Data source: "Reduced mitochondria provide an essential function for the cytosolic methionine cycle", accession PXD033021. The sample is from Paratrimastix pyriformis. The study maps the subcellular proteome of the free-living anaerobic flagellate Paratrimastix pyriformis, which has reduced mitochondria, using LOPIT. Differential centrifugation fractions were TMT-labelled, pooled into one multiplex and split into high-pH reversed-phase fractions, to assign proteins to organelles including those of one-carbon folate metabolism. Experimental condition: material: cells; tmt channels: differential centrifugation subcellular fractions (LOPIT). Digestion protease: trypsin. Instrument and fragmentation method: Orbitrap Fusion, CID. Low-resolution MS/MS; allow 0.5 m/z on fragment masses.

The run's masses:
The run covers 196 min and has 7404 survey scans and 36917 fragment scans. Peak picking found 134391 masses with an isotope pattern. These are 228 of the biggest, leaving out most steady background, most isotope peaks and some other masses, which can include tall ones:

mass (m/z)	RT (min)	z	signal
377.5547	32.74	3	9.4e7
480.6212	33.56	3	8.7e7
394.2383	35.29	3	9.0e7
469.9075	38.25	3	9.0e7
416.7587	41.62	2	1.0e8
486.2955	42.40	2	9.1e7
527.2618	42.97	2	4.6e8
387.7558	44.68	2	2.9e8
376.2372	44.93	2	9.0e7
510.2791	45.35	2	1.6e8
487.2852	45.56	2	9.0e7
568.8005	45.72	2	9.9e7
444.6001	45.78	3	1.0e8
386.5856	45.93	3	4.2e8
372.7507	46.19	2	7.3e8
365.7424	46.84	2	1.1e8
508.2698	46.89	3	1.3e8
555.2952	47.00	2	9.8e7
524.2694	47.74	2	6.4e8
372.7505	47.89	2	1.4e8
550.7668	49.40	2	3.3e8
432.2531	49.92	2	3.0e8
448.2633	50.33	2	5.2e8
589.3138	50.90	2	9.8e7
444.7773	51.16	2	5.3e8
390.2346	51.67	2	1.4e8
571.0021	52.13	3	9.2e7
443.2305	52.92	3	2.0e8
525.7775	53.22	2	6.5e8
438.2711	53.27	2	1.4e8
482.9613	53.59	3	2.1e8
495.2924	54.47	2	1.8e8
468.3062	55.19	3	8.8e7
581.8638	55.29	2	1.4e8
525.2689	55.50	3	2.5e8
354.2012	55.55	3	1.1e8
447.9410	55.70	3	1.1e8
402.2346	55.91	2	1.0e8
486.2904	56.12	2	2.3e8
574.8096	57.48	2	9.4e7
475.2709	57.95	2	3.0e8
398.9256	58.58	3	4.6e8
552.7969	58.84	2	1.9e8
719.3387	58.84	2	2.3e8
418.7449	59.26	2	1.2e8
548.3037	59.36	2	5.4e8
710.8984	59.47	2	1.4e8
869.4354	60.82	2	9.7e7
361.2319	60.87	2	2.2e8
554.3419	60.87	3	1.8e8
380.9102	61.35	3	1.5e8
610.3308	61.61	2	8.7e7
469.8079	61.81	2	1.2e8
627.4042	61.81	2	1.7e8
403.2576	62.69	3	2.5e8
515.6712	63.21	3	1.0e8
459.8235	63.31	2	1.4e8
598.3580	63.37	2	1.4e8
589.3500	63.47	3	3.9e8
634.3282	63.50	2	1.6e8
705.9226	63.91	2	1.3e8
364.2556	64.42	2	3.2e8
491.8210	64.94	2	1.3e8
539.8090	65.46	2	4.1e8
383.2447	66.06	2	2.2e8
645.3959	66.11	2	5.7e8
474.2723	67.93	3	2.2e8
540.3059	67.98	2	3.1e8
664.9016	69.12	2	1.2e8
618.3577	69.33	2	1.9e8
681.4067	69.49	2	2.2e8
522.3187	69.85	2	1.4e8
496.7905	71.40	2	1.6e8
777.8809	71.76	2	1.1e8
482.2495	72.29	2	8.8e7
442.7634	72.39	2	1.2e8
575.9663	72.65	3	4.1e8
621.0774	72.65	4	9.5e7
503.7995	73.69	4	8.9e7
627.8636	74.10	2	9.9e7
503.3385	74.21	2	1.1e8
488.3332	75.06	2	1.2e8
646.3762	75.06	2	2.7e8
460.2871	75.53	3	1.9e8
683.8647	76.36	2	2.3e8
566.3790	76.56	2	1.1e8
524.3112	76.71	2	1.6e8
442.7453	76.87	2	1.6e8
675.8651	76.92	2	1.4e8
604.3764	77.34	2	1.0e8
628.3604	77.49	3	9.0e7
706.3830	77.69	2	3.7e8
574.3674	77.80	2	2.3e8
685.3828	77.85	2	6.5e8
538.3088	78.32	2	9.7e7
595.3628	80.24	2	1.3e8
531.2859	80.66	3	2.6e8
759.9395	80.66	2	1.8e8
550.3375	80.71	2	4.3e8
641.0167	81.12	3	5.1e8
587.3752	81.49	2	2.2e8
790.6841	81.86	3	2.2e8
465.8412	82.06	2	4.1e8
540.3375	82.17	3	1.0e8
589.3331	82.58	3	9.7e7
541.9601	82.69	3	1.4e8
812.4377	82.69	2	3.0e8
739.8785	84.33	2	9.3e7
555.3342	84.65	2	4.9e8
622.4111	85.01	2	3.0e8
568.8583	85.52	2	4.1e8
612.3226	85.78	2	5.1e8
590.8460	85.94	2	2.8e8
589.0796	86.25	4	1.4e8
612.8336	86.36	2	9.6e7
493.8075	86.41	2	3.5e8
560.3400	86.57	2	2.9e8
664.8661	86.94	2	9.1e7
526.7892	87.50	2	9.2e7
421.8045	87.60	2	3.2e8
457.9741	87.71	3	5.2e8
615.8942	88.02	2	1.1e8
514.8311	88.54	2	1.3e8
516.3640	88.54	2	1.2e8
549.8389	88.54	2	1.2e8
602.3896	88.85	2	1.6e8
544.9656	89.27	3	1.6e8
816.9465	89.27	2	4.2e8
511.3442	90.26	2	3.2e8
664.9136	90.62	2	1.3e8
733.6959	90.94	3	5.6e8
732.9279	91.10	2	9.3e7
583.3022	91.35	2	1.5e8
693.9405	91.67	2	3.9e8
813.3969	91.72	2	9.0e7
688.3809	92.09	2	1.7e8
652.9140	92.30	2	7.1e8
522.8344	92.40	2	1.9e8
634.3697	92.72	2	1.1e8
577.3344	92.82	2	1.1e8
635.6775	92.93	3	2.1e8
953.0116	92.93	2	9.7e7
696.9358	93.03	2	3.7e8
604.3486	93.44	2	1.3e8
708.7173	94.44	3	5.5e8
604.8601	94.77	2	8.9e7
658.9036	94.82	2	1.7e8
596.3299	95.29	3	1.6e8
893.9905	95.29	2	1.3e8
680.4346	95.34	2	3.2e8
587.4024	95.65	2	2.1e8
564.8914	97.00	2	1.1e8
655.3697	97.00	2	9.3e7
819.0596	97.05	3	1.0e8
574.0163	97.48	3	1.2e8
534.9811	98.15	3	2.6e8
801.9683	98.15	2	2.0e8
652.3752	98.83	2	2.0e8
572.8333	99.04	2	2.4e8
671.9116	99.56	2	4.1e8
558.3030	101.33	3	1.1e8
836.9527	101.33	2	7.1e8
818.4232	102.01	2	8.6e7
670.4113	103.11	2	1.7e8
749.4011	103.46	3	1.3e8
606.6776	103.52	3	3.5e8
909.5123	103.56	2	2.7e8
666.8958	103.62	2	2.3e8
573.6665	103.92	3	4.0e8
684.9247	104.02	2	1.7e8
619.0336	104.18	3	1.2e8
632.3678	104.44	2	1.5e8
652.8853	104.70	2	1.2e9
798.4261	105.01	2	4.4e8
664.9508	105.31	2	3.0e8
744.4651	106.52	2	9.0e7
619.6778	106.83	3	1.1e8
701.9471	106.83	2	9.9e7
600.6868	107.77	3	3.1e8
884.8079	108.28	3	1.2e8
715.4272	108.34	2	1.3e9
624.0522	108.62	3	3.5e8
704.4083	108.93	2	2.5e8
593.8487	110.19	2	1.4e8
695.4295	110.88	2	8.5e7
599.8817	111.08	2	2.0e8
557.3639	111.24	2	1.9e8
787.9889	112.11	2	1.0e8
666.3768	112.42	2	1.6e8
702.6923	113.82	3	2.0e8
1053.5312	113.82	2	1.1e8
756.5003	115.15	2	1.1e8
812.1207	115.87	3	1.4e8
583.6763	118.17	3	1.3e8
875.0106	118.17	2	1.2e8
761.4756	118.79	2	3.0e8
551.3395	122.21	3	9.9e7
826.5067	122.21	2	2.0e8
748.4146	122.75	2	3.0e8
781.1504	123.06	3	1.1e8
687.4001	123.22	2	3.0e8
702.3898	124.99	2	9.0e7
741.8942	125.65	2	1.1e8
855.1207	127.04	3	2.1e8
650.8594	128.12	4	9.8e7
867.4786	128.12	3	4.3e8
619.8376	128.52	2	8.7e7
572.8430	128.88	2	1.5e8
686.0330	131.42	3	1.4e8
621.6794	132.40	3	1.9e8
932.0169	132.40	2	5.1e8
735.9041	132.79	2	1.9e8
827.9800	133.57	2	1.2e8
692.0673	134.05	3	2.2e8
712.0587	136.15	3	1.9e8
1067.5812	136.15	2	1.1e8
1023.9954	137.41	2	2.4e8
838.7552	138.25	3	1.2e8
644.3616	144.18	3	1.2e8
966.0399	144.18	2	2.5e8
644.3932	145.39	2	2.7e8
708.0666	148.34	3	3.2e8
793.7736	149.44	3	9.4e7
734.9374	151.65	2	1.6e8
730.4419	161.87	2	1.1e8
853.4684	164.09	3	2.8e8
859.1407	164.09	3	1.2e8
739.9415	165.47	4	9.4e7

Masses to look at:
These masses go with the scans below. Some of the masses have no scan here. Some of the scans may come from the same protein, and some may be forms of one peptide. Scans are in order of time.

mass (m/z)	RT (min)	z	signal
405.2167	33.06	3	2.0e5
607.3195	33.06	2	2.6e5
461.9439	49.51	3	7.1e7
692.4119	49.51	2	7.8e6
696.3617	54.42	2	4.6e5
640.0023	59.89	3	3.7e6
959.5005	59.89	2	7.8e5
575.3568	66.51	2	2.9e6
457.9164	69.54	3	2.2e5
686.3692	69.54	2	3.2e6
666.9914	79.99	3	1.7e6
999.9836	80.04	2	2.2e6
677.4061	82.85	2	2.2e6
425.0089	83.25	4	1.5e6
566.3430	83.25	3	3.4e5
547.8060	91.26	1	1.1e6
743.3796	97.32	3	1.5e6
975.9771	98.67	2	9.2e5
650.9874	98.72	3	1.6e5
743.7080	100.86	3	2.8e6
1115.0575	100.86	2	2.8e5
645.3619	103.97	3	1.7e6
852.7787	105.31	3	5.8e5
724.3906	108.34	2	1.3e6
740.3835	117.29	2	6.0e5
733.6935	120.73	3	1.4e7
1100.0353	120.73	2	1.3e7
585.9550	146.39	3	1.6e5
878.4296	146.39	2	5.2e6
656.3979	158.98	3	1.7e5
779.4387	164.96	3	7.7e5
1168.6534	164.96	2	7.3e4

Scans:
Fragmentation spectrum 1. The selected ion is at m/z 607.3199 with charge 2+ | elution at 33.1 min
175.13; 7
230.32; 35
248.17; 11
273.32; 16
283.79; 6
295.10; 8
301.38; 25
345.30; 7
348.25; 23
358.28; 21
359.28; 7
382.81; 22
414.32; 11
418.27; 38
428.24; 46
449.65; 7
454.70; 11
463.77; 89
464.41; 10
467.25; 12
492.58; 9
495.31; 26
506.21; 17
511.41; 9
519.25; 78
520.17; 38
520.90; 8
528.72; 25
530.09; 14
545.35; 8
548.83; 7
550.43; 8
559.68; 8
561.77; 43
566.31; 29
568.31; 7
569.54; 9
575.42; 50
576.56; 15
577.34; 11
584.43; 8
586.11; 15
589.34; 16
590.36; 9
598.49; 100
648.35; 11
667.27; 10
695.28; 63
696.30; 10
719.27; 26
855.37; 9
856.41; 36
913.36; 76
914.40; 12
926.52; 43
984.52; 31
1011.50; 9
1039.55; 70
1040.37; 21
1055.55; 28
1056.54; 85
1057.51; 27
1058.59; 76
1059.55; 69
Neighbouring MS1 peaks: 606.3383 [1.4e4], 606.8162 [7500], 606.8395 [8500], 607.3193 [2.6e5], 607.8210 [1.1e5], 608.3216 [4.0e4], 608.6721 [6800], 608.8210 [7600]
Peaks accounted for:
y1+ +R 175.13
y3+ +AL 359.28
y4+ +C[+57.0215] 519.25
y5+ +E 648.35
y6+ +A 719.27
y7+ +H 856.41
y8+ +G 913.36
b2+ +[+229.1629]-AG 358.28
b3+ +H 495.31
b4+ +A 566.31
b4++ 283.79
b5+ +E 695.28
b5++ 348.25
b6+ +C[+57.0215] 855.37
b6++ 428.24
b7+ +A 926.52
b7++ 463.77
b8+ +L 1039.55
a1+ 273.32
a3+ 467.25
a8+ 1011.50
prec-H2O++ 598.49
b5+ iso1 696.30
y8+ iso1 914.40
b8+ iso1 1040.37
Matches:
1. [+229.1629]-AGHAEC[+57.0215]ALR: 99%

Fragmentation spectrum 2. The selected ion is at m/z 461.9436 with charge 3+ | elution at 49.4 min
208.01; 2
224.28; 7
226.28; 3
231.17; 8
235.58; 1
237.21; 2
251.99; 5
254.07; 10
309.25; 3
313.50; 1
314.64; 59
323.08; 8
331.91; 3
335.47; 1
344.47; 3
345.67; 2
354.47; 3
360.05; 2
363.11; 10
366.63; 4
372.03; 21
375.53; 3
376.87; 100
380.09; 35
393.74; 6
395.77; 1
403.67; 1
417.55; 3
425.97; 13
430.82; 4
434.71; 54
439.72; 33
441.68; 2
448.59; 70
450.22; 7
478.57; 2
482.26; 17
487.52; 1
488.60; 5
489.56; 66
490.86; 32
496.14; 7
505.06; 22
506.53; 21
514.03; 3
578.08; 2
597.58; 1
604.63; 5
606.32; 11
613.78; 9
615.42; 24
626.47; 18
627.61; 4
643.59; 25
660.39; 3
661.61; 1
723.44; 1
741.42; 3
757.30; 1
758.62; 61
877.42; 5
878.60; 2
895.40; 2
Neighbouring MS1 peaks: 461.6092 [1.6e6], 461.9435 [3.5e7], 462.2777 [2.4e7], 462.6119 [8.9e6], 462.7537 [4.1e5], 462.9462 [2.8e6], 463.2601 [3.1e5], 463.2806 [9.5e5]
Peaks accounted for:
y2+ +IK[+229.1629] 489.56
y3+ +H 626.47
b2+ +[+229.1629]-YL 506.53
b2++ 254.07
b3+ +H 643.59
b4+ +D 758.62
b4++ 380.09
b5++ +H 448.59
b6++ +I 505.06
y5++ or b5-H2O++ 439.72
y3+ iso1 627.61
Matches:
1. [+229.1629]-YLHDHIK[+229.1629]: 99%

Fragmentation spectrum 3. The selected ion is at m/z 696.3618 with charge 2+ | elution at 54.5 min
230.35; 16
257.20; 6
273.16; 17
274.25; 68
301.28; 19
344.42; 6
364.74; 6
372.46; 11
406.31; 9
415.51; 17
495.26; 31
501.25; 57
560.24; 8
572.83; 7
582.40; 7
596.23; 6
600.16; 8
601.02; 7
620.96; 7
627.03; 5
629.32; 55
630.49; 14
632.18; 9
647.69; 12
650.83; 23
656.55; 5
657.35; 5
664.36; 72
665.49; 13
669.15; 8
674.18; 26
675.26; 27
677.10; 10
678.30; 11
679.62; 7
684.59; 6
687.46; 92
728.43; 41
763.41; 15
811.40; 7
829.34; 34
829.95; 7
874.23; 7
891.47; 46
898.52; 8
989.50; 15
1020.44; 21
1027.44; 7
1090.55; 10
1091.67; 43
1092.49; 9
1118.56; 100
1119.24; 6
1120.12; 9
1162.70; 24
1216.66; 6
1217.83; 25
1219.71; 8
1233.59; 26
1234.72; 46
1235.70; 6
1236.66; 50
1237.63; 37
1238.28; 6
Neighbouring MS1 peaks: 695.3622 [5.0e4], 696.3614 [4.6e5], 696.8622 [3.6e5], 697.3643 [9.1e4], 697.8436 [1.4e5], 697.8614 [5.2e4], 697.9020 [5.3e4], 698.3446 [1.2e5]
Peaks accounted for:
y2+ +VR 274.25
y5+ +TC[+57.0215]E 664.36
y6+ +V 763.41
y7+ +Q 891.47
y8+ +E 1020.44
y9+ +A 1091.67
b1+ +[+229.1629]-A 301.28
b2+ +A 372.46
b3+ +E 501.25
b4+ +Q 629.32
b5+ +V 728.43
b6+ +T 829.34
b7+ +C[+57.0215] 989.50
b8+ +E 1118.56
b9+ +V 1217.83
y2-NH3+ 257.20
b6-H2O+ 811.40
a1+ 273.16
a2+ 344.42
a8+ 1090.55
prec-H2O++ 687.46
b4+ iso1 630.49
y5+ iso1 665.49
y9+ iso1 1092.49
Matches:
1. [+229.1629]-AAEQVTC[+57.0215]EVR: 99%

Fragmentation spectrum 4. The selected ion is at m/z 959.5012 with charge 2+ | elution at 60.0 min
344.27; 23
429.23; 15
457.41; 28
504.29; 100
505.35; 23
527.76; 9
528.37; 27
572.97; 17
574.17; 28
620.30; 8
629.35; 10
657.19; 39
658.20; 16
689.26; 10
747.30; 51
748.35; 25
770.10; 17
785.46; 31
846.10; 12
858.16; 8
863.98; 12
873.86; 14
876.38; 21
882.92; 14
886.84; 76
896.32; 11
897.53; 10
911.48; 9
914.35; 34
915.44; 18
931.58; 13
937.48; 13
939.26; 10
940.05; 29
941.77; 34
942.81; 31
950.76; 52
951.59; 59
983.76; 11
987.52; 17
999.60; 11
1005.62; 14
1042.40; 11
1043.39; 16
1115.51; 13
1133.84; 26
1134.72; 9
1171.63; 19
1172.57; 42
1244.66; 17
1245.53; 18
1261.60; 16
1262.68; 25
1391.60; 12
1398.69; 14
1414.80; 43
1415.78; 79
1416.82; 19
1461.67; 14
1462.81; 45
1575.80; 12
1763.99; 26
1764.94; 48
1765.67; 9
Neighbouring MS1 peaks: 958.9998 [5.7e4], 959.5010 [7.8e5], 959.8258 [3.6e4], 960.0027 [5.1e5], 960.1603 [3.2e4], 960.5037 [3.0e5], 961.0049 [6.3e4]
Peaks accounted for:
y2+ +K[+229.1629]Q 504.29
y5+ +GAD 747.30
y6+ +E 876.38
y9+ +QEQ 1261.60
y11+ +AE 1461.67
b1+ +[+229.1629]-N 344.27
b2+ +I 457.41
b3+ +A 528.37
b4+ +E 657.19
b5+ +Q 785.46
b6+ +E 914.35
b7+ +Q 1042.40
b8+ +E 1171.63
b11+ +GAD 1414.80
b12++ +K[+229.1629] 886.84
y7-NH3+ 987.52
y8-H2O+ 1115.51
y9-NH3+ 1244.66
a2+ 429.23
a4+ 629.35
prec-H2O++ 950.76
y2+ iso1 505.35
b4+ iso1 658.20
y5+ iso1 748.35
b6+ iso1 915.44
Matches:
1. [+229.1629]-NIAEQEQEGADK[+229.1629]Q: 99%

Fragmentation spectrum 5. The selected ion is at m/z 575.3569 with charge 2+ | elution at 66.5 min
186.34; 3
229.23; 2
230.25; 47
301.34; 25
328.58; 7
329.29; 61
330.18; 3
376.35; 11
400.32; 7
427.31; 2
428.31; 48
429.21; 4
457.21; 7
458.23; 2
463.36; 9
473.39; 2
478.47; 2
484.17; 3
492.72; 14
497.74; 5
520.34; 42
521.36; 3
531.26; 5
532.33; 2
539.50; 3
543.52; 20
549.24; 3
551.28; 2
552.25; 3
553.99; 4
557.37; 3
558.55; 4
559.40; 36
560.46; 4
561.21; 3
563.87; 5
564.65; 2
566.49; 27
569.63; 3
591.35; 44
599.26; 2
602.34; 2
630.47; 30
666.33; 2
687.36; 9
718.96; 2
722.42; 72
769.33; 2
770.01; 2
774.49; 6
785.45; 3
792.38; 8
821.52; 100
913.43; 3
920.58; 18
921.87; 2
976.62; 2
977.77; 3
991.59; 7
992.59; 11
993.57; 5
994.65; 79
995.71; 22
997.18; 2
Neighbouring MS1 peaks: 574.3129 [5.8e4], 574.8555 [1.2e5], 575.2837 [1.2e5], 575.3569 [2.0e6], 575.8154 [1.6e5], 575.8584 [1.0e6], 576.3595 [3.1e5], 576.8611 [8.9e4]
Peaks accounted for:
y1+ +K[+229.1629] 376.35
y2+ +S 463.36
y3+ +G 520.34
y4+ +A 591.35
y5+ +M 722.42
y6+ +V 821.52
b1+ +[+229.1629]-V 329.29
b2+ +V 428.31
b3+ +M 559.40
b4+ +A 630.47
b5+ +G 687.36
b6+ +S 774.49
a1+ 301.34
a2+ 400.32
prec-H2O++ 566.49
b2+ iso1 429.21
y3+ iso1 521.36
b3+ iso1 560.46
Matches:
1. [+229.1629]-VVMAGSK[+229.1629]: 99%

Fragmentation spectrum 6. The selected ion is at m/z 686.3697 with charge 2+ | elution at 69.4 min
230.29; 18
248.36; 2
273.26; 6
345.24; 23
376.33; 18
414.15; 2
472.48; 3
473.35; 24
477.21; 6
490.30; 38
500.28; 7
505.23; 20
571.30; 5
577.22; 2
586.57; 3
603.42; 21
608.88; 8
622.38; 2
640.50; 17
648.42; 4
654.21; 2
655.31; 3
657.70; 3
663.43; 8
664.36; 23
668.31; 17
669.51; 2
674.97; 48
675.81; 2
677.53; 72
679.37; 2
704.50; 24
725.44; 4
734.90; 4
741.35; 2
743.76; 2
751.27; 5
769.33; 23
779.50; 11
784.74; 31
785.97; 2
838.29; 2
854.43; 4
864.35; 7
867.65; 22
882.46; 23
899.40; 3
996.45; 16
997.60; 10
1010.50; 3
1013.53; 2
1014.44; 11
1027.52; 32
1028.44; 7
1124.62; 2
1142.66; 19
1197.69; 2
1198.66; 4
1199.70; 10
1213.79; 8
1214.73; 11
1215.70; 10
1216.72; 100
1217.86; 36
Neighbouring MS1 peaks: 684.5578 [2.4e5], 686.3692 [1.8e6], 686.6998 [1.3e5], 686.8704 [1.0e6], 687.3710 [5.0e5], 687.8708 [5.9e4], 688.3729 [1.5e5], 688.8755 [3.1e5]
Peaks accounted for:
y1+ +K[+229.1629] 376.33
y2+ +N 490.30
y3+ +I 603.42
y4+ +T 704.50
y5+ +Y 867.65
y6+ +C[+57.0215] 1027.52
b1+ +[+229.1629]-D 345.24
b2+ +C[+57.0215] 505.23
b3+ +Y 668.31
b4+ +T 769.33
b5+ +I 882.46
b6+ +N 996.45
y2-NH3+ 473.35
y6-NH3+ 1010.50
b4-H2O+ 751.27
b5-H2O+ 864.35
a2+ 477.21
a4+ 741.35
a5+ 854.43
prec-H2O++ 677.53
b3+ iso1 669.51
b6+ iso1 997.60
y6+ iso1 1028.44
Matches:
1. [+229.1629]-DC[+57.0215]YTINK[+229.1629]: 99%

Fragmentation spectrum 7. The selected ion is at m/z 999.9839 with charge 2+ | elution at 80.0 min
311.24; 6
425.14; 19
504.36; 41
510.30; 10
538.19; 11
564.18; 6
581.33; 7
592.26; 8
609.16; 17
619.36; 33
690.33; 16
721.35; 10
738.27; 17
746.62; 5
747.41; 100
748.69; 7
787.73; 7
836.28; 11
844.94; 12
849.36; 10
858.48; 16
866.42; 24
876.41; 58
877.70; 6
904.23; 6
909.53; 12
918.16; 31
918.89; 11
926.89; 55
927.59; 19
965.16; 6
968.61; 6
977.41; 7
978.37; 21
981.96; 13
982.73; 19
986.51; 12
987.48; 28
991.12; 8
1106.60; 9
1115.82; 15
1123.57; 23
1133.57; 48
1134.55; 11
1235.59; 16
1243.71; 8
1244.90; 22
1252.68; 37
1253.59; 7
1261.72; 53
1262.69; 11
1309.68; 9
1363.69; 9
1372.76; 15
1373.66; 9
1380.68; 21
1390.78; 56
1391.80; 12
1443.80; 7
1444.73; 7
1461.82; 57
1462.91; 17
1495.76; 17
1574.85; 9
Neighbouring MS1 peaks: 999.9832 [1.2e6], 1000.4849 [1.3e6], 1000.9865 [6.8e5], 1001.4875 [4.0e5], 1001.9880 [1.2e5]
Relative to scan 4, this peptide measures about 80.97 Da heavier. Shared peaks include that scan's y2+, y5+, y6+, y9+ and y11+. Shifted by that mass: that scan's b1+ to 425.14 (b3+ here), b2+ to 538.19 (b4+ here), b3+ to 609.16 (b5+ here), b4+ to 738.27 (b6+ here), b5+ to 866.42 (b7+ here).
Peaks accounted for:
y2+ +K[+229.1629]Q 504.36
y3+ +D 619.36
y4+ +A 690.33
y5+ +G 747.41
y6+ +E 876.41
y8+ +EQ 1133.57
y9+ +Q 1261.72
y10+ +E 1390.78
y11+ +A 1461.82
y12+ +I 1574.85
y12++ 787.73
y13++ +N 844.94
b2+ +YF 311.24
b3+ +N 425.14
b4+ +I 538.19
b5+ +A 609.16
b6+ +E 738.27
b7+ +Q 866.42
b9+ +EQ 1123.57
b10+ +E 1252.68
b11+ +G 1309.68
b12+ +A 1380.68
b13+ +D 1495.76
b14++ +K[+229.1629] 926.89
y6-H2O+ 858.48
y7-H2O+ 986.51
y7-NH3+ 987.48
y9-H2O+ 1243.71
y10-H2O+ 1372.76
y11-H2O+ 1443.80
y11-NH3+ 1444.73
b5-NH3+ 592.26
b6-NH3+ 721.35
b7-NH3+ 849.36
b8-H2O+ 977.41
b8-NH3+ 978.37
b9-NH3+ 1106.60
b10-NH3+ 1235.59
b12-NH3+ 1363.69
a4+ 510.30
a5+ 581.33
prec-H2O++ 991.12
y8+ iso1 1134.55
b10+ iso1 1253.59
y9+ iso1 1262.69
y10-H2O+ iso1 1373.66
y10+ iso1 1391.80
y11+ iso1 1462.91
Matches:
1. YFNIAEQEQEGADK[+229.1629]Q: 99%

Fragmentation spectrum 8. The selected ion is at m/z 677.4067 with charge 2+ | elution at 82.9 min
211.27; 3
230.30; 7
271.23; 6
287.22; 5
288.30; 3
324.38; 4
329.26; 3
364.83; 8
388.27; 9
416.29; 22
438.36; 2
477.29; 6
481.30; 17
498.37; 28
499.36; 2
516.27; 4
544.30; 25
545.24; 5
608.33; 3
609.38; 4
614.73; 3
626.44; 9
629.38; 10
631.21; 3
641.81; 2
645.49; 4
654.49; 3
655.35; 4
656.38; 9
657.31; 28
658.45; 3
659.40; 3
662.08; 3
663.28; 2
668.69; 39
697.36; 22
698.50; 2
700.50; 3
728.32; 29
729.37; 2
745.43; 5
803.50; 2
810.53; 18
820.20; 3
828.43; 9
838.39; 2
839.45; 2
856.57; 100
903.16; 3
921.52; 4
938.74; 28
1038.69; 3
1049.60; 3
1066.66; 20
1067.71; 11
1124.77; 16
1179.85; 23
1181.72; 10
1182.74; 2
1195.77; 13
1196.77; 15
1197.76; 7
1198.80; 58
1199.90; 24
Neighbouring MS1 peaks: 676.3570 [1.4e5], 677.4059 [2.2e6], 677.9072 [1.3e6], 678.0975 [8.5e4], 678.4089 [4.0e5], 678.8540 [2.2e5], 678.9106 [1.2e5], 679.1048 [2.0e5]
Peaks accounted for:
y4+ 498.37
y5+ +Q 626.44
y6+ +A 697.36
y7+ +L 810.53
y8+ +Q 938.74
b1+ +[+229.1629]-G 287.22
b2+ +E 416.29
b3+ +Q 544.30
b4+ +L 657.31
b5+ +A 728.32
b6+ +Q 856.57
b8+ +PI 1066.66
b9+ +L 1179.85
y2-NH3+ 271.23
y4-NH3+ 481.30
y5-NH3+ 609.38
y8-NH3+ 921.52
b6-H2O+ 838.39
a2+ 388.27
a3+ 516.27
a4+ 629.38
a5+ 700.50
a6+ 828.43
a8+ 1038.69
prec-H2O++ 668.69
y4+ iso1 499.36
b3+ iso1 545.24
b4+ iso1 658.45
y6+ iso1 698.50
b5+ iso1 729.37
Matches:
1. [+229.1629]-GEQLAQPILR: 99%

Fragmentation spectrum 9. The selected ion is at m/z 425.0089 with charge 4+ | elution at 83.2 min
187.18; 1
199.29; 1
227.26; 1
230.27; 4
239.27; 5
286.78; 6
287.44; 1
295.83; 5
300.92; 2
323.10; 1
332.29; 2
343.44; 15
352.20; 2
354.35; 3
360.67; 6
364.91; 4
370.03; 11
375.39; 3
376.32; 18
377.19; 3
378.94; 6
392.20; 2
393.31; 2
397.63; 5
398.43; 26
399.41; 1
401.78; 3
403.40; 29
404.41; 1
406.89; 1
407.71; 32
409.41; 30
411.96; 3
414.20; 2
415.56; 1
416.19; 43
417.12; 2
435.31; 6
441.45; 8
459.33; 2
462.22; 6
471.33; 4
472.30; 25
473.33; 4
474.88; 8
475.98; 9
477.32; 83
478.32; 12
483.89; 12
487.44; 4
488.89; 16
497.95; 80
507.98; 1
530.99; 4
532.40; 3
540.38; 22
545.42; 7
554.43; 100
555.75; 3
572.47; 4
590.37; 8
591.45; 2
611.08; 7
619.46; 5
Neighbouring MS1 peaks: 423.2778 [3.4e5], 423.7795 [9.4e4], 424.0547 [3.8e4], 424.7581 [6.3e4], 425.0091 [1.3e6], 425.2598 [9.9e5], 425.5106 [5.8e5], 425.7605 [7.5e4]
Peaks accounted for:
y1+ +K[+229.1629] 376.32
y2+ +T 477.32
y3+ +L 590.37
y6++ +THI 471.33
y8+++ +FH 409.41
b2+ +[+229.1629]-LE 472.30
b3+ +F 619.46
b6++ +HTH 497.95
b7++ +I 554.43
b8+++ +L 407.71
b9+++ +T 441.45
b6-H2O++ 488.89
y1+ iso1 377.19
b2+ iso1 473.33
y2+ iso1 478.32
Matches:
1. [+229.1629]-LEFHTHILTK[+229.1629]: 99%

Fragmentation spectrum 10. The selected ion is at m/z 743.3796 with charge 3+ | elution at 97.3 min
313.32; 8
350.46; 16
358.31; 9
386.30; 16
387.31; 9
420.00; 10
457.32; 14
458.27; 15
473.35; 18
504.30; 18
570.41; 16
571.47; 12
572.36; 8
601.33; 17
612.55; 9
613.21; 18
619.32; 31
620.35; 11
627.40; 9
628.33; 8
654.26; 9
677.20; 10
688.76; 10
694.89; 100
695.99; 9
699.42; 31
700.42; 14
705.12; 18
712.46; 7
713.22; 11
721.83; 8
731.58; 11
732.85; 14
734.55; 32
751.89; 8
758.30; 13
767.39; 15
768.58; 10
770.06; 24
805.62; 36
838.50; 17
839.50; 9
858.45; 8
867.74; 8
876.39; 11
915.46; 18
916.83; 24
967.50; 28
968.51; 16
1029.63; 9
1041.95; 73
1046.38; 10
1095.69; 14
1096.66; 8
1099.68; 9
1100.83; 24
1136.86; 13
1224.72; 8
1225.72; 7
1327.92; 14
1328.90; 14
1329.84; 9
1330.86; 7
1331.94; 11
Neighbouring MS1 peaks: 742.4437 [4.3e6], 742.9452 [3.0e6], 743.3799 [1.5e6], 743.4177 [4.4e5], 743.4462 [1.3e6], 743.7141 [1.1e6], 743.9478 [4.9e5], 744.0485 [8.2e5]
Compared with scan 7, the neutral mass is about 229.16 Da heavier. The peaks in common include that scan's y2+, y3+ and y6+. Shifted by that mass: that scan's b3+ to 654.26, b4+ to 767.39, b5+ to 838.50, b6+ to 967.50, b7+ to 1095.69.
Peaks accounted for:
y2+ +K[+229.1629]Q 504.30
y3+ +D 619.32
y6+ +EGA 876.39
y11++ 731.58
b3+ +[+229.1629]-YFN 654.26
b4+ +I 767.39
b5+ +A 838.50
b6+ +E 967.50
b7+ +Q 1095.69
b8+ +E 1224.72
b11++ +QEG 770.06
b12++ +A 805.62
b14++ +DK[+229.1629] 1041.95
y3-H2O+ 601.33
y6-H2O+ 858.45
y3+ iso1 620.35
b5+ iso1 839.50
b6+ iso1 968.51
b7+ iso1 1096.66
b8+ iso1 1225.72
Matches:
1. [+229.1629]-YFNIAEQEQEGADK[+229.1629]Q: 99%

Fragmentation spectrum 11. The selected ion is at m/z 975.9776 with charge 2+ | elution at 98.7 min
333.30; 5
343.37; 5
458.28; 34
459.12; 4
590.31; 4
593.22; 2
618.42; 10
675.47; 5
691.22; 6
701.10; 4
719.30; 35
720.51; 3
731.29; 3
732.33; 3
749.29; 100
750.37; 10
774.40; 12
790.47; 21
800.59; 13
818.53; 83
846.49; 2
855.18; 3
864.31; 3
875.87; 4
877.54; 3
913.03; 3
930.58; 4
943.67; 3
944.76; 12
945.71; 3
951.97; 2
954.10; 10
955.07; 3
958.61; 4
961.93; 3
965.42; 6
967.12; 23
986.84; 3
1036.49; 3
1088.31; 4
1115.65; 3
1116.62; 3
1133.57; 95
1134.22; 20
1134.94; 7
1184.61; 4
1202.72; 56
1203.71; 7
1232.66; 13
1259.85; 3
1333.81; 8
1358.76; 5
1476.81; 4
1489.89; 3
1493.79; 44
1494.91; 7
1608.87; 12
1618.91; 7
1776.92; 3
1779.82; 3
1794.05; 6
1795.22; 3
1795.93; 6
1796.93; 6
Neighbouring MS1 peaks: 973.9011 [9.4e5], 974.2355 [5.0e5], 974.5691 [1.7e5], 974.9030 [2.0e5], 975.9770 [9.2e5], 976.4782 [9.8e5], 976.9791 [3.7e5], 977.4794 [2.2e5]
Peaks accounted for:
y3+ +ASR 333.30
y5+ +ME 593.22
y7+ +GV 749.29
y9+ +TD 965.42
y10+ +A 1036.49
y11+ +P 1133.57
y12+ +V 1232.66
y13+ +T 1333.81
y14+ +C[+57.0215] 1493.79
y15+ +D 1608.87
b1+ +[+229.1629]-L 343.37
b2+ +D 458.28
b3+ +C[+57.0215] 618.42
b4+ +T 719.30
b5+ +V 818.53
b9+ 1202.72
b10+ +G 1259.85
b11+ +V 1358.76
b12+ +M 1489.89
b13+ +E 1618.91
b15+ +AS 1776.92
y6-NH3+ 675.47
y7-NH3+ 732.33
y8-H2O+ 846.49
y11-H2O+ 1115.65
y14-NH3+ 1476.81
b5-H2O+ 800.59
b9-H2O+ 1184.61
a3+ 590.31
a5+ 790.47
a7+ 958.61
prec-H2O++ 967.12
b2+ iso1 459.12
y7+ iso1 750.37
b9+ iso1 1203.71
y14+ iso1 1494.91
Matches:
1. [+229.1629]-LDC[+57.0215]TVPATDGVMEASR: 99%

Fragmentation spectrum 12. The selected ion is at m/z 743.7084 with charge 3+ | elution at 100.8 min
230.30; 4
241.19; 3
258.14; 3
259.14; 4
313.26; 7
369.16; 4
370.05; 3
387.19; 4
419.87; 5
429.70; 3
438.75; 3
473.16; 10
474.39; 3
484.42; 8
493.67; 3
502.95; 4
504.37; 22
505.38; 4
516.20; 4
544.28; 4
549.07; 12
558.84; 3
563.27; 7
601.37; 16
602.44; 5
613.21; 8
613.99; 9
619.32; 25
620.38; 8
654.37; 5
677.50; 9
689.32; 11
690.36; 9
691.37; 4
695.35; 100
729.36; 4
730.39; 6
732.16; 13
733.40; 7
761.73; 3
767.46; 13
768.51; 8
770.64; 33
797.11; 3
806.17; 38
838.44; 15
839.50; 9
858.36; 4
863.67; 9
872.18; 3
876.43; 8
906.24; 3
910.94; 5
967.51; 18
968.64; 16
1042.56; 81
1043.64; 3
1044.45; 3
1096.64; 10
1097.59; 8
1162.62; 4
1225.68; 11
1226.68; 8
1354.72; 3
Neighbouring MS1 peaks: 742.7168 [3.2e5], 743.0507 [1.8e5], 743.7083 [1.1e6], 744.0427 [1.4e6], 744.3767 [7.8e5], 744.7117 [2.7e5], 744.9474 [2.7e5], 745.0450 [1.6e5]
Relative to scan 10, the neutral mass is about 0.99 Da heavier. Shared peaks include scan 10's b3+, b4+, b5+, b6+, y2+, y3+ and y6+.
Peaks accounted for:
y2+ +K[+229.1629]Q 504.37
y3+ +D 619.32
y6+ +EGA 876.43
y6++ 438.75
y7++ +Q 502.95
y11++ 732.16
b3+ +[+229.1629]-YFN 654.37
b4+ +I 767.46
b5+ +A 838.44
b6+ +E 967.51
b7+ +Q[+0.9840] 1096.64
b7++ 549.07
b8+ +E 1225.68
b9++ +Q 677.50
b11++ +EG 770.64
b12++ +A 806.17
b13++ +D 863.67
y3-H2O+ 601.37
y5-H2O+ 729.36
y5-NH3+ 730.39
y2+ iso1 505.38
y3+ iso1 620.38
b4+ iso1 768.51
b5+ iso1 839.50
b7+ iso1 1097.59
b8+ iso1 1226.68
Matches:
1. [+229.1629]-YFNIAEQ[+0.9840]EQEGADK[+229.1629]Q: 98%

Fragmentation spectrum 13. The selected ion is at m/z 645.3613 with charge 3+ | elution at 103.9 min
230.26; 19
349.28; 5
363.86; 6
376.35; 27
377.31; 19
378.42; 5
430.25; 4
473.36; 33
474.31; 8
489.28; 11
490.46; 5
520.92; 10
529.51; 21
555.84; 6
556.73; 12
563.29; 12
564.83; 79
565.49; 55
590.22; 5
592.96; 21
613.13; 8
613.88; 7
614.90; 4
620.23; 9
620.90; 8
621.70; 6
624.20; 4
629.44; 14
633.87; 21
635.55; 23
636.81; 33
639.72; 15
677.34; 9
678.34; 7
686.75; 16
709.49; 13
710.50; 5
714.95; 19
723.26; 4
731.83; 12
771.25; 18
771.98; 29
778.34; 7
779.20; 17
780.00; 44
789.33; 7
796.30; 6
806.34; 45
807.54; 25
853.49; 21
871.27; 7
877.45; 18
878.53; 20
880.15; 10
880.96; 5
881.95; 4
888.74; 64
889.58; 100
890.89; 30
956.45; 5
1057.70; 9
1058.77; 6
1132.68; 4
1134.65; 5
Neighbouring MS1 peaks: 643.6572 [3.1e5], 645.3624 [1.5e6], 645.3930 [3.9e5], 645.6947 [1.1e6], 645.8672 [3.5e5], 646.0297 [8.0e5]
Peaks accounted for:
y1+ +K[+229.1629] 376.35
y2+ +P 473.36
y3+ +R 629.44
y4++ +P 363.86
y7+ +PFS 1057.70
y7++ 529.51
y8++ +A 564.83
y10++ +NE 686.75
b2+ +[+229.1629]-FW 563.29
b3+ +N 677.34
b4+ +E 806.34
b5+ +A 877.45
b10++ 731.83
y4-NH3+ 709.49
y8-H2O++ 555.84
b4-NH3+ 789.33
b6-H2O+ 956.45
a1+ 349.28
prec-H2O+++ 639.72
y2+ iso1 474.31
y4-NH3+ iso1 710.50
b4+ iso1 807.54
y7+ iso1 1058.77
Matches:
1. [+229.1629]-FWNEAPFSPRPK[+229.1629]: 99%

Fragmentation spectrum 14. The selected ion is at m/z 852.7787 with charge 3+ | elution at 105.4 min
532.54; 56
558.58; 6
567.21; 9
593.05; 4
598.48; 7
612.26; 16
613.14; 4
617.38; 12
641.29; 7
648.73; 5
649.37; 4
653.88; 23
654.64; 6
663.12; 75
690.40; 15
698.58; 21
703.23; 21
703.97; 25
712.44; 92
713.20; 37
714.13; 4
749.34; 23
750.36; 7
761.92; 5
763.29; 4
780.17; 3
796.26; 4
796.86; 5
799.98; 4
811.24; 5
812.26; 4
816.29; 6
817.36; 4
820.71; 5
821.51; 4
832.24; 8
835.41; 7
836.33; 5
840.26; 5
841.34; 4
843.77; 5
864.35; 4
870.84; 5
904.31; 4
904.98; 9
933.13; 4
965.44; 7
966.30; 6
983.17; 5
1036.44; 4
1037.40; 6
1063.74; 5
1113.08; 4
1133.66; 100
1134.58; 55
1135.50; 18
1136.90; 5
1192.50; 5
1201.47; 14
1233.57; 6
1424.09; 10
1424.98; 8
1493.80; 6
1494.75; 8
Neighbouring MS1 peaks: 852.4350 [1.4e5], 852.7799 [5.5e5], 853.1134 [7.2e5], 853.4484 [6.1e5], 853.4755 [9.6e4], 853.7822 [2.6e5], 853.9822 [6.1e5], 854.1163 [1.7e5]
Compared with scan 11, this peptide measures about 605.37 Da heavier. The peaks in common include scan 11's y7+, y9+, y10+, y11+ and y14+. Moved by the same mass: that scan's b2+ to 1063.74 (b5+ here), b5+ to 1424.09 (b8+ here).
Peaks accounted for:
y7+ 749.34
y8+ +D 864.35
y9+ +T 965.44
y10+ +A 1036.44
y11+ +P 1133.66
y11++ 567.21
y14+ +C[+57.0215]TV 1493.80
b5+ 1063.74
b5++ 532.54
b6++ +C[+57.0215] 612.26
b7++ +T 663.12
b8+ +V 1424.09
b8++ 712.44
b12++ 904.98
b13++ +G 933.13
b7-H2O++ 653.88
y7+ iso1 750.36
y11+ iso1 1134.58
b8+ iso1 1424.98
Matches:
1. [+229.1629]-K[+229.1629]FTLDC[+57.0215]TVPATDGVMEASR: 99%

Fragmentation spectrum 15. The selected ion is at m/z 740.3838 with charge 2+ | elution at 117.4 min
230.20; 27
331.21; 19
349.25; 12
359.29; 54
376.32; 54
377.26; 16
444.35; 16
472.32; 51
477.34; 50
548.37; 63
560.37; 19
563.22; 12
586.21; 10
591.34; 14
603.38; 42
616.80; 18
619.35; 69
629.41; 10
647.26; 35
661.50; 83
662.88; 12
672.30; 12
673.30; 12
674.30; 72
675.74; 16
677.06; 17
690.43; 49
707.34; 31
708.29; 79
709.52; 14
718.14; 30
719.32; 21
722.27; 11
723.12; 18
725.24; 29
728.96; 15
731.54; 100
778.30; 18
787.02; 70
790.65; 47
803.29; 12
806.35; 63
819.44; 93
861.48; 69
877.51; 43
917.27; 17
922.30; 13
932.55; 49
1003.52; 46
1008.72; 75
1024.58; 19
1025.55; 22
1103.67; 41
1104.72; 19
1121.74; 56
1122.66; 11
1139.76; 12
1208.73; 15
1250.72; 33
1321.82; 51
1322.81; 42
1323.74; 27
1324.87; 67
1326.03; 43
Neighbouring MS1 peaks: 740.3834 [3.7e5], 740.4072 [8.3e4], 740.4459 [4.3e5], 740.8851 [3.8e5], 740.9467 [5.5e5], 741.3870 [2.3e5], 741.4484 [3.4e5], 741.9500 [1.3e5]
Compared with scan 13, this peptide measures about 454.31 Da lighter. Shared peaks include scan 13's b2+, b4+ and b5+. Moved by the same mass: that scan's y7+ to 603.38 (y5+ here).
Peaks accounted for:
y3+ +SPR 359.29
y5+ +PF 603.38
y6+ +A 674.30
y7+ +E 803.29
y8+ +N 917.27
y9+ +W 1103.67
b2+ +[+229.1629]-FW 563.22
b4+ +NE 806.35
b5+ +A 877.51
b7+ +PF 1121.74
b8+ +S 1208.73
a1+ 349.25
prec-H2O++ 731.54
y9+ iso1 1104.72
b7+ iso1 1122.66
Matches:
1. [+229.1629]-FWNEAPFSPR: 99%

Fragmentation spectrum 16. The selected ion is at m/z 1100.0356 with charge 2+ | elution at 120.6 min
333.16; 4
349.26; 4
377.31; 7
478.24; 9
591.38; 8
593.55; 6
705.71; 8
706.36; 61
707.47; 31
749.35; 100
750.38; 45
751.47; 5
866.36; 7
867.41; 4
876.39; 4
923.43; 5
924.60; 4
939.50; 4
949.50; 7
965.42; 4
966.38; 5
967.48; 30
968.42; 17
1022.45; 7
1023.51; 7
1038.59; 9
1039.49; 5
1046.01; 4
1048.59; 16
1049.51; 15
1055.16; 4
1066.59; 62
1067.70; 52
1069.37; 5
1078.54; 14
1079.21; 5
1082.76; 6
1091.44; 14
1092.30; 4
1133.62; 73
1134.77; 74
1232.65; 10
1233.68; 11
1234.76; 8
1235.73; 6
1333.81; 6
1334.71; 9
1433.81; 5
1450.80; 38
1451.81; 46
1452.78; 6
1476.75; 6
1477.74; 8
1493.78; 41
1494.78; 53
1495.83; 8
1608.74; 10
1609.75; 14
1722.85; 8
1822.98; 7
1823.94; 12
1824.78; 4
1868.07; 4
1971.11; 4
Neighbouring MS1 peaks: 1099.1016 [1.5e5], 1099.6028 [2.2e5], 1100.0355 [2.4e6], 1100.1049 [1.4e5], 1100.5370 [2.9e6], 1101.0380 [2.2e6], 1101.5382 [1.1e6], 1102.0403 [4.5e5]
Against scan 11, this peptide measures about 248.12 Da heavier. Recurring here: scan 11's y3+, y7+, y9+, y11+, y12+, y13+, y14+ and y15+. Shifted by that mass: that scan's b1+ to 591.38 (b3+ here), b2+ to 706.36 (b4+ here), b3+ to 866.36 (b5+ here), b4+ to 967.48 (b6+ here), b5+ to 1066.59 (b7+ here).
Peaks accounted for:
y3+ +ASR 333.16
y7+ 749.35
y9+ +TD 965.42
y11+ +PA 1133.62
y12+ +V 1232.65
y13+ +T 1333.81
y14+ +C[+57.0215] 1493.78
y15+ +D 1608.74
y17+ +TL 1822.98
b1+ +[+229.1629]-F 377.31
b2+ +T 478.24
b3+ +L 591.38
b4+ +D 706.36
b5+ +C[+57.0215] 866.36
b6+ +T 967.48
b7+ +V 1066.59
b11+ 1450.80
y14-NH3+ 1476.75
b6-H2O+ 949.50
b7-H2O+ 1048.59
a1+ 349.26
a6+ 939.50
a7+ 1038.59
b4+ iso1 707.47
y7+ iso1 750.38
b5+ iso1 867.41
b6+ iso1 968.42
b7+ iso1 1067.70
Matches:
1. [+229.1629]-FTLDC[+57.0215]TVPATDGVMEASR: 99%

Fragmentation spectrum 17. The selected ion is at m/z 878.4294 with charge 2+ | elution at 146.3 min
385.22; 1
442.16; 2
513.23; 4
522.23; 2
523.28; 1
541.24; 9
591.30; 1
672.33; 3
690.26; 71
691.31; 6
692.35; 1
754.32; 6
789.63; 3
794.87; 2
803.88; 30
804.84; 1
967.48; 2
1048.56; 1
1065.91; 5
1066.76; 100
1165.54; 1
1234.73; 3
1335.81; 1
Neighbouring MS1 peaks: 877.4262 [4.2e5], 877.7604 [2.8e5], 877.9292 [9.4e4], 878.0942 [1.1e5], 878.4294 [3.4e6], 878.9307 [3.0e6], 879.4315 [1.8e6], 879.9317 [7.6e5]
Compared with scan 16, this peptide measures about 443.21 Da lighter. The peaks in common include scan 16's b6+ and b7+. Shifted by that mass: scan 16's y9+ to 522.23 (y5+ here), y11+ to 690.26 (y7+ here), y12+ to 789.63 (y8+ here).
Peaks accounted for:
y5+ 522.23
y7+ +PA 690.26
y8+ +V 789.63
b6+ 967.48
b7+ +V 1066.76
b9+ +PA 1234.73
b10+ +T 1335.81
y7-H2O+ 672.33
b7-H2O+ 1048.56
y7+ iso1 691.31
Matches:
1. [+229.1629]-FTLDC[+57.0215]TVPATDGVM: 90%

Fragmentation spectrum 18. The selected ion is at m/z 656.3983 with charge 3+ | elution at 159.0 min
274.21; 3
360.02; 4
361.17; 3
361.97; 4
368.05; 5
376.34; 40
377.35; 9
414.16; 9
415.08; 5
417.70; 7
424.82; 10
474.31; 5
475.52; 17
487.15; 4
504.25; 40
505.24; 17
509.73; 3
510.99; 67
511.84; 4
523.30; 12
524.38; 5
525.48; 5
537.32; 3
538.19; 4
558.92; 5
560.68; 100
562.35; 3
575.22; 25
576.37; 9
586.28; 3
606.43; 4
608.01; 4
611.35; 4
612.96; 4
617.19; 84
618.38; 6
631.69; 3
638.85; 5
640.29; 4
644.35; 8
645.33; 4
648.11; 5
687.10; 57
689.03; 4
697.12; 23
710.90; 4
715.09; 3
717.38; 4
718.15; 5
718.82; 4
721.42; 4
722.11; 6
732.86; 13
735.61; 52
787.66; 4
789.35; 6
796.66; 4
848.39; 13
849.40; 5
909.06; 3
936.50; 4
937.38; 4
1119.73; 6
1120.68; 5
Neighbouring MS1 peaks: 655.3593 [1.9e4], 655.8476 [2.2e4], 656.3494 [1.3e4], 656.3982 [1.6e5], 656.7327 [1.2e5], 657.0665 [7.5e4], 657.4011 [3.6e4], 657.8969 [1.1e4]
Peaks accounted for:
y1+ +K[+229.1629] 376.34
y2+ +Q 504.25
y3+ +A 575.22
y4+ +C[+57.0215] 735.61
y5+ +L 848.39
y5++ 424.82
y7++ +AV 509.73
b2+ +[+229.1629]-AL 414.16
b5+ +PPL 721.42
b7++ +LD 475.52
b8++ +A 510.99
b9+ +V 1119.73
b9++ 560.68
b10++ +L 617.19
b11++ +C[+57.0215] 697.12
b12++ +A 732.86
y1+ iso1 377.35
y2+ iso1 505.24
y3+ iso1 576.37
y5+ iso1 849.40
b9+ iso1 1120.68
Matches:
1. [+229.1629]-ALPPLLDAVLC[+57.0215]AQK[+229.1629]: 99%

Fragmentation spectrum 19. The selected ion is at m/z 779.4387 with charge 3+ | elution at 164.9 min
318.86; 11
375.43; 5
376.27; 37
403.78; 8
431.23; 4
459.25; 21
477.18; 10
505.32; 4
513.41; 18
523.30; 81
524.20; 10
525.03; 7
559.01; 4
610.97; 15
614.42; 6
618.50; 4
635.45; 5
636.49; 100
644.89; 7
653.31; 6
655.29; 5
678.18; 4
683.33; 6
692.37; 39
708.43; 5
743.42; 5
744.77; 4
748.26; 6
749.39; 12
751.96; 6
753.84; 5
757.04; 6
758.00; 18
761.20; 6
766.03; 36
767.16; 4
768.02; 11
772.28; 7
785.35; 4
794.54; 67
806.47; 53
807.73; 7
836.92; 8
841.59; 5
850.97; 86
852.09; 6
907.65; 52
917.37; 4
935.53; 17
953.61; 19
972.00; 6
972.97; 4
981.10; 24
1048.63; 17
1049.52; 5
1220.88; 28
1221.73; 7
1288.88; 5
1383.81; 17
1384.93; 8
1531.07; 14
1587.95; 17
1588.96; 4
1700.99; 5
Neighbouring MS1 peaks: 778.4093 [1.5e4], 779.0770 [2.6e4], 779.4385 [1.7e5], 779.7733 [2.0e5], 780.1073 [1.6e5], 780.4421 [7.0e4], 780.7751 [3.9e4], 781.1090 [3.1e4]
Peaks accounted for:
y1+ +K[+229.1629] 376.27
y2+ +M[+15.9949] 523.30
y3+ +L 636.49
y3++ 318.86
y4+ +I 749.39
y4++ 375.43
y5+ +G 806.47
y5++ 403.78
y6+ +F 953.61
y6++ 477.18
y7++ +Y 559.01
y9++ +GD 644.89
b3+ +[+229.1629]-LGI 513.41
b4+ +T 614.42
b7+ +GTY 935.53
b8+ +L 1048.63
b10+ +GD 1220.88
b10++ 610.97
b11+ +Y 1383.81
b11++ 692.37
b12++ +F 766.03
b13+ +G 1587.95
b13++ 794.54
b14+ +I 1700.99
b14++ 850.97
b15++ +L 907.65
b16++ +M[+15.9949] 981.10
y2-H2O+ 505.32
y3-H2O+ 618.50
b12-H2O++ 757.04
y2+ iso1 524.20
b8+ iso1 1049.52
b10+ iso1 1221.73
b11+ iso1 1384.93
b13+ iso1 1588.96
Matches:
1. [+229.1629]-LGITGTYLGDYFGILM[+15.9949]K[+229.1629]: 99%

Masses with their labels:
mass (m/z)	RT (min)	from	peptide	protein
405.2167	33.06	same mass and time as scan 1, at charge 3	[+229.1629]-AGHAEC[+57.0215]ALR	Separase (A0ABQ8UCN3)
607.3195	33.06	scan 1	[+229.1629]-AGHAEC[+57.0215]ALR	Separase (A0ABQ8UCN3)
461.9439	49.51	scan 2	[+229.1629]-YLHDHIK[+229.1629]	Large ribosomal subunit protein eL22 (A0ABQ8UVK2)
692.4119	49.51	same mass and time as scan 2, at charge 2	[+229.1629]-YLHDHIK[+229.1629]	Large ribosomal subunit protein eL22 (A0ABQ8UVK2)
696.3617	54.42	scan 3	[+229.1629]-AAEQVTC[+57.0215]EVR	Separase (A0ABQ8UCN3)
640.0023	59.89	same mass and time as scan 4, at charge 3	[+229.1629]-NIAEQEQEGADK[+229.1629]Q	Large ribosomal subunit protein eL22 (A0ABQ8UVK2)
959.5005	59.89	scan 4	[+229.1629]-NIAEQEQEGADK[+229.1629]Q	Large ribosomal subunit protein eL22 (A0ABQ8UVK2)
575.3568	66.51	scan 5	[+229.1629]-VVMAGSK[+229.1629]	Proteasome subunit beta (A0ABQ8UJX6)
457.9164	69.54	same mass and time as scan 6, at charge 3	[+229.1629]-DC[+57.0215]YTINK[+229.1629]	Proteasome subunit beta (A0ABQ8UJX6)
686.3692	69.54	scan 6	[+229.1629]-DC[+57.0215]YTINK[+229.1629]	Proteasome subunit beta (A0ABQ8UJX6)
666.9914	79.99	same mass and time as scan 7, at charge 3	YFNIAEQEQEGADK[+229.1629]Q	Large ribosomal subunit protein eL22 (A0ABQ8UVK2)
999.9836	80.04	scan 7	YFNIAEQEQEGADK[+229.1629]Q	Large ribosomal subunit protein eL22 (A0ABQ8UVK2)
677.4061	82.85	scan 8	[+229.1629]-GEQLAQPILR	Proteasome subunit beta (A0ABQ8UJX6)
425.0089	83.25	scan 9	[+229.1629]-LEFHTHILTK[+229.1629]	Phosphatidylethanolamine N-methyltransferase (A0ABQ8UDT8)
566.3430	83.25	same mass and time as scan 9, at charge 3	[+229.1629]-LEFHTHILTK[+229.1629]	Phosphatidylethanolamine N-methyltransferase (A0ABQ8UDT8)
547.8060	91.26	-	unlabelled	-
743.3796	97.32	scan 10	[+229.1629]-YFNIAEQEQEGADK[+229.1629]Q	Large ribosomal subunit protein eL22 (A0ABQ8UVK2)
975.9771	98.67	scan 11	[+229.1629]-LDC[+57.0215]TVPATDGVMEASR	Large ribosomal subunit protein eL22 (A0ABQ8UVK2)
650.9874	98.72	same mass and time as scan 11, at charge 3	[+229.1629]-LDC[+57.0215]TVPATDGVMEASR	Large ribosomal subunit protein eL22 (A0ABQ8UVK2)
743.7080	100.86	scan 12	[+229.1629]-YFNIAEQ[+0.9840]EQEGADK[+229.1629]Q	Large ribosomal subunit protein eL22 (A0ABQ8UVK2)
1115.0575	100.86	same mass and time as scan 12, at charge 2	[+229.1629]-YFNIAEQ[+0.9840]EQEGADK[+229.1629]Q	Large ribosomal subunit protein eL22 (A0ABQ8UVK2)
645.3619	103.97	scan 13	[+229.1629]-FWNEAPFSPRPK[+229.1629]	Integral membrane protein (A0ABQ8UJP0)
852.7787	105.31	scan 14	[+229.1629]-K[+229.1629]FTLDC[+57.0215]TVPATDGVMEASR	Large ribosomal subunit protein eL22 (A0ABQ8UVK2)
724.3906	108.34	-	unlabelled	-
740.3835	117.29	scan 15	[+229.1629]-FWNEAPFSPR	Integral membrane protein (A0ABQ8UJP0)
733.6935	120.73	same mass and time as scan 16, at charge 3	[+229.1629]-FTLDC[+57.0215]TVPATDGVMEASR	Large ribosomal subunit protein eL22 (A0ABQ8UVK2)
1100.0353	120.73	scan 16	[+229.1629]-FTLDC[+57.0215]TVPATDGVMEASR	Large ribosomal subunit protein eL22 (A0ABQ8UVK2)
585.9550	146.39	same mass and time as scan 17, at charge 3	[+229.1629]-FTLDC[+57.0215]TVPATDGVM	Large ribosomal subunit protein eL22 (A0ABQ8UVK2)
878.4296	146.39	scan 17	[+229.1629]-FTLDC[+57.0215]TVPATDGVM	Large ribosomal subunit protein eL22 (A0ABQ8UVK2)
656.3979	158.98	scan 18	[+229.1629]-ALPPLLDAVLC[+57.0215]AQK[+229.1629]	Separase (A0ABQ8UCN3)
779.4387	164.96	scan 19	[+229.1629]-LGITGTYLGDYFGILM[+15.9949]K[+229.1629]	Phosphatidylethanolamine N-methyltransferase (A0ABQ8UDT8)
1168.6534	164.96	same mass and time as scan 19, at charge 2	[+229.1629]-LGITGTYLGDYFGILM[+15.9949]K[+229.1629]	Phosphatidylethanolamine N-methyltransferase (A0ABQ8UDT8)

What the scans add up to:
- Scans 1, 3 and 18: 3 peptides of Separase (PAPYR_9945, A0ABQ8UCN3). These scans cover residues 1052-1061, 1074-1082 and 2338-2351 of its 4186 residues.
- Scans 2, 4, 7, 10, 11, 12, 14, 16 and 17: 7 peptides of Large ribosomal subunit protein eL22 (PAPYR_1076, A0ABQ8UVK2). These scans cover residues 14-32, 36-42 and 107-121 of its 121 residues.
- Scans 5, 6 and 8: 3 peptides of Proteasome subunit beta (PAPYR_6071, A0ABQ8UJX6). These scans cover residues 116-122, 148-157 and 184-190 of its 224 residues.
- Scans 9 and 19: 2 peptides of Phosphatidylethanolamine N-methyltransferase (PAPYR_8872, A0ABQ8UDT8). These scans cover residues 66-75 and 149-165 of its 234 residues.
- Scans 13 and 15: 2 peptides of Integral membrane protein (PAPYR_6444, A0ABQ8UJP0). These scans cover residues 161-172 of its 176 residues.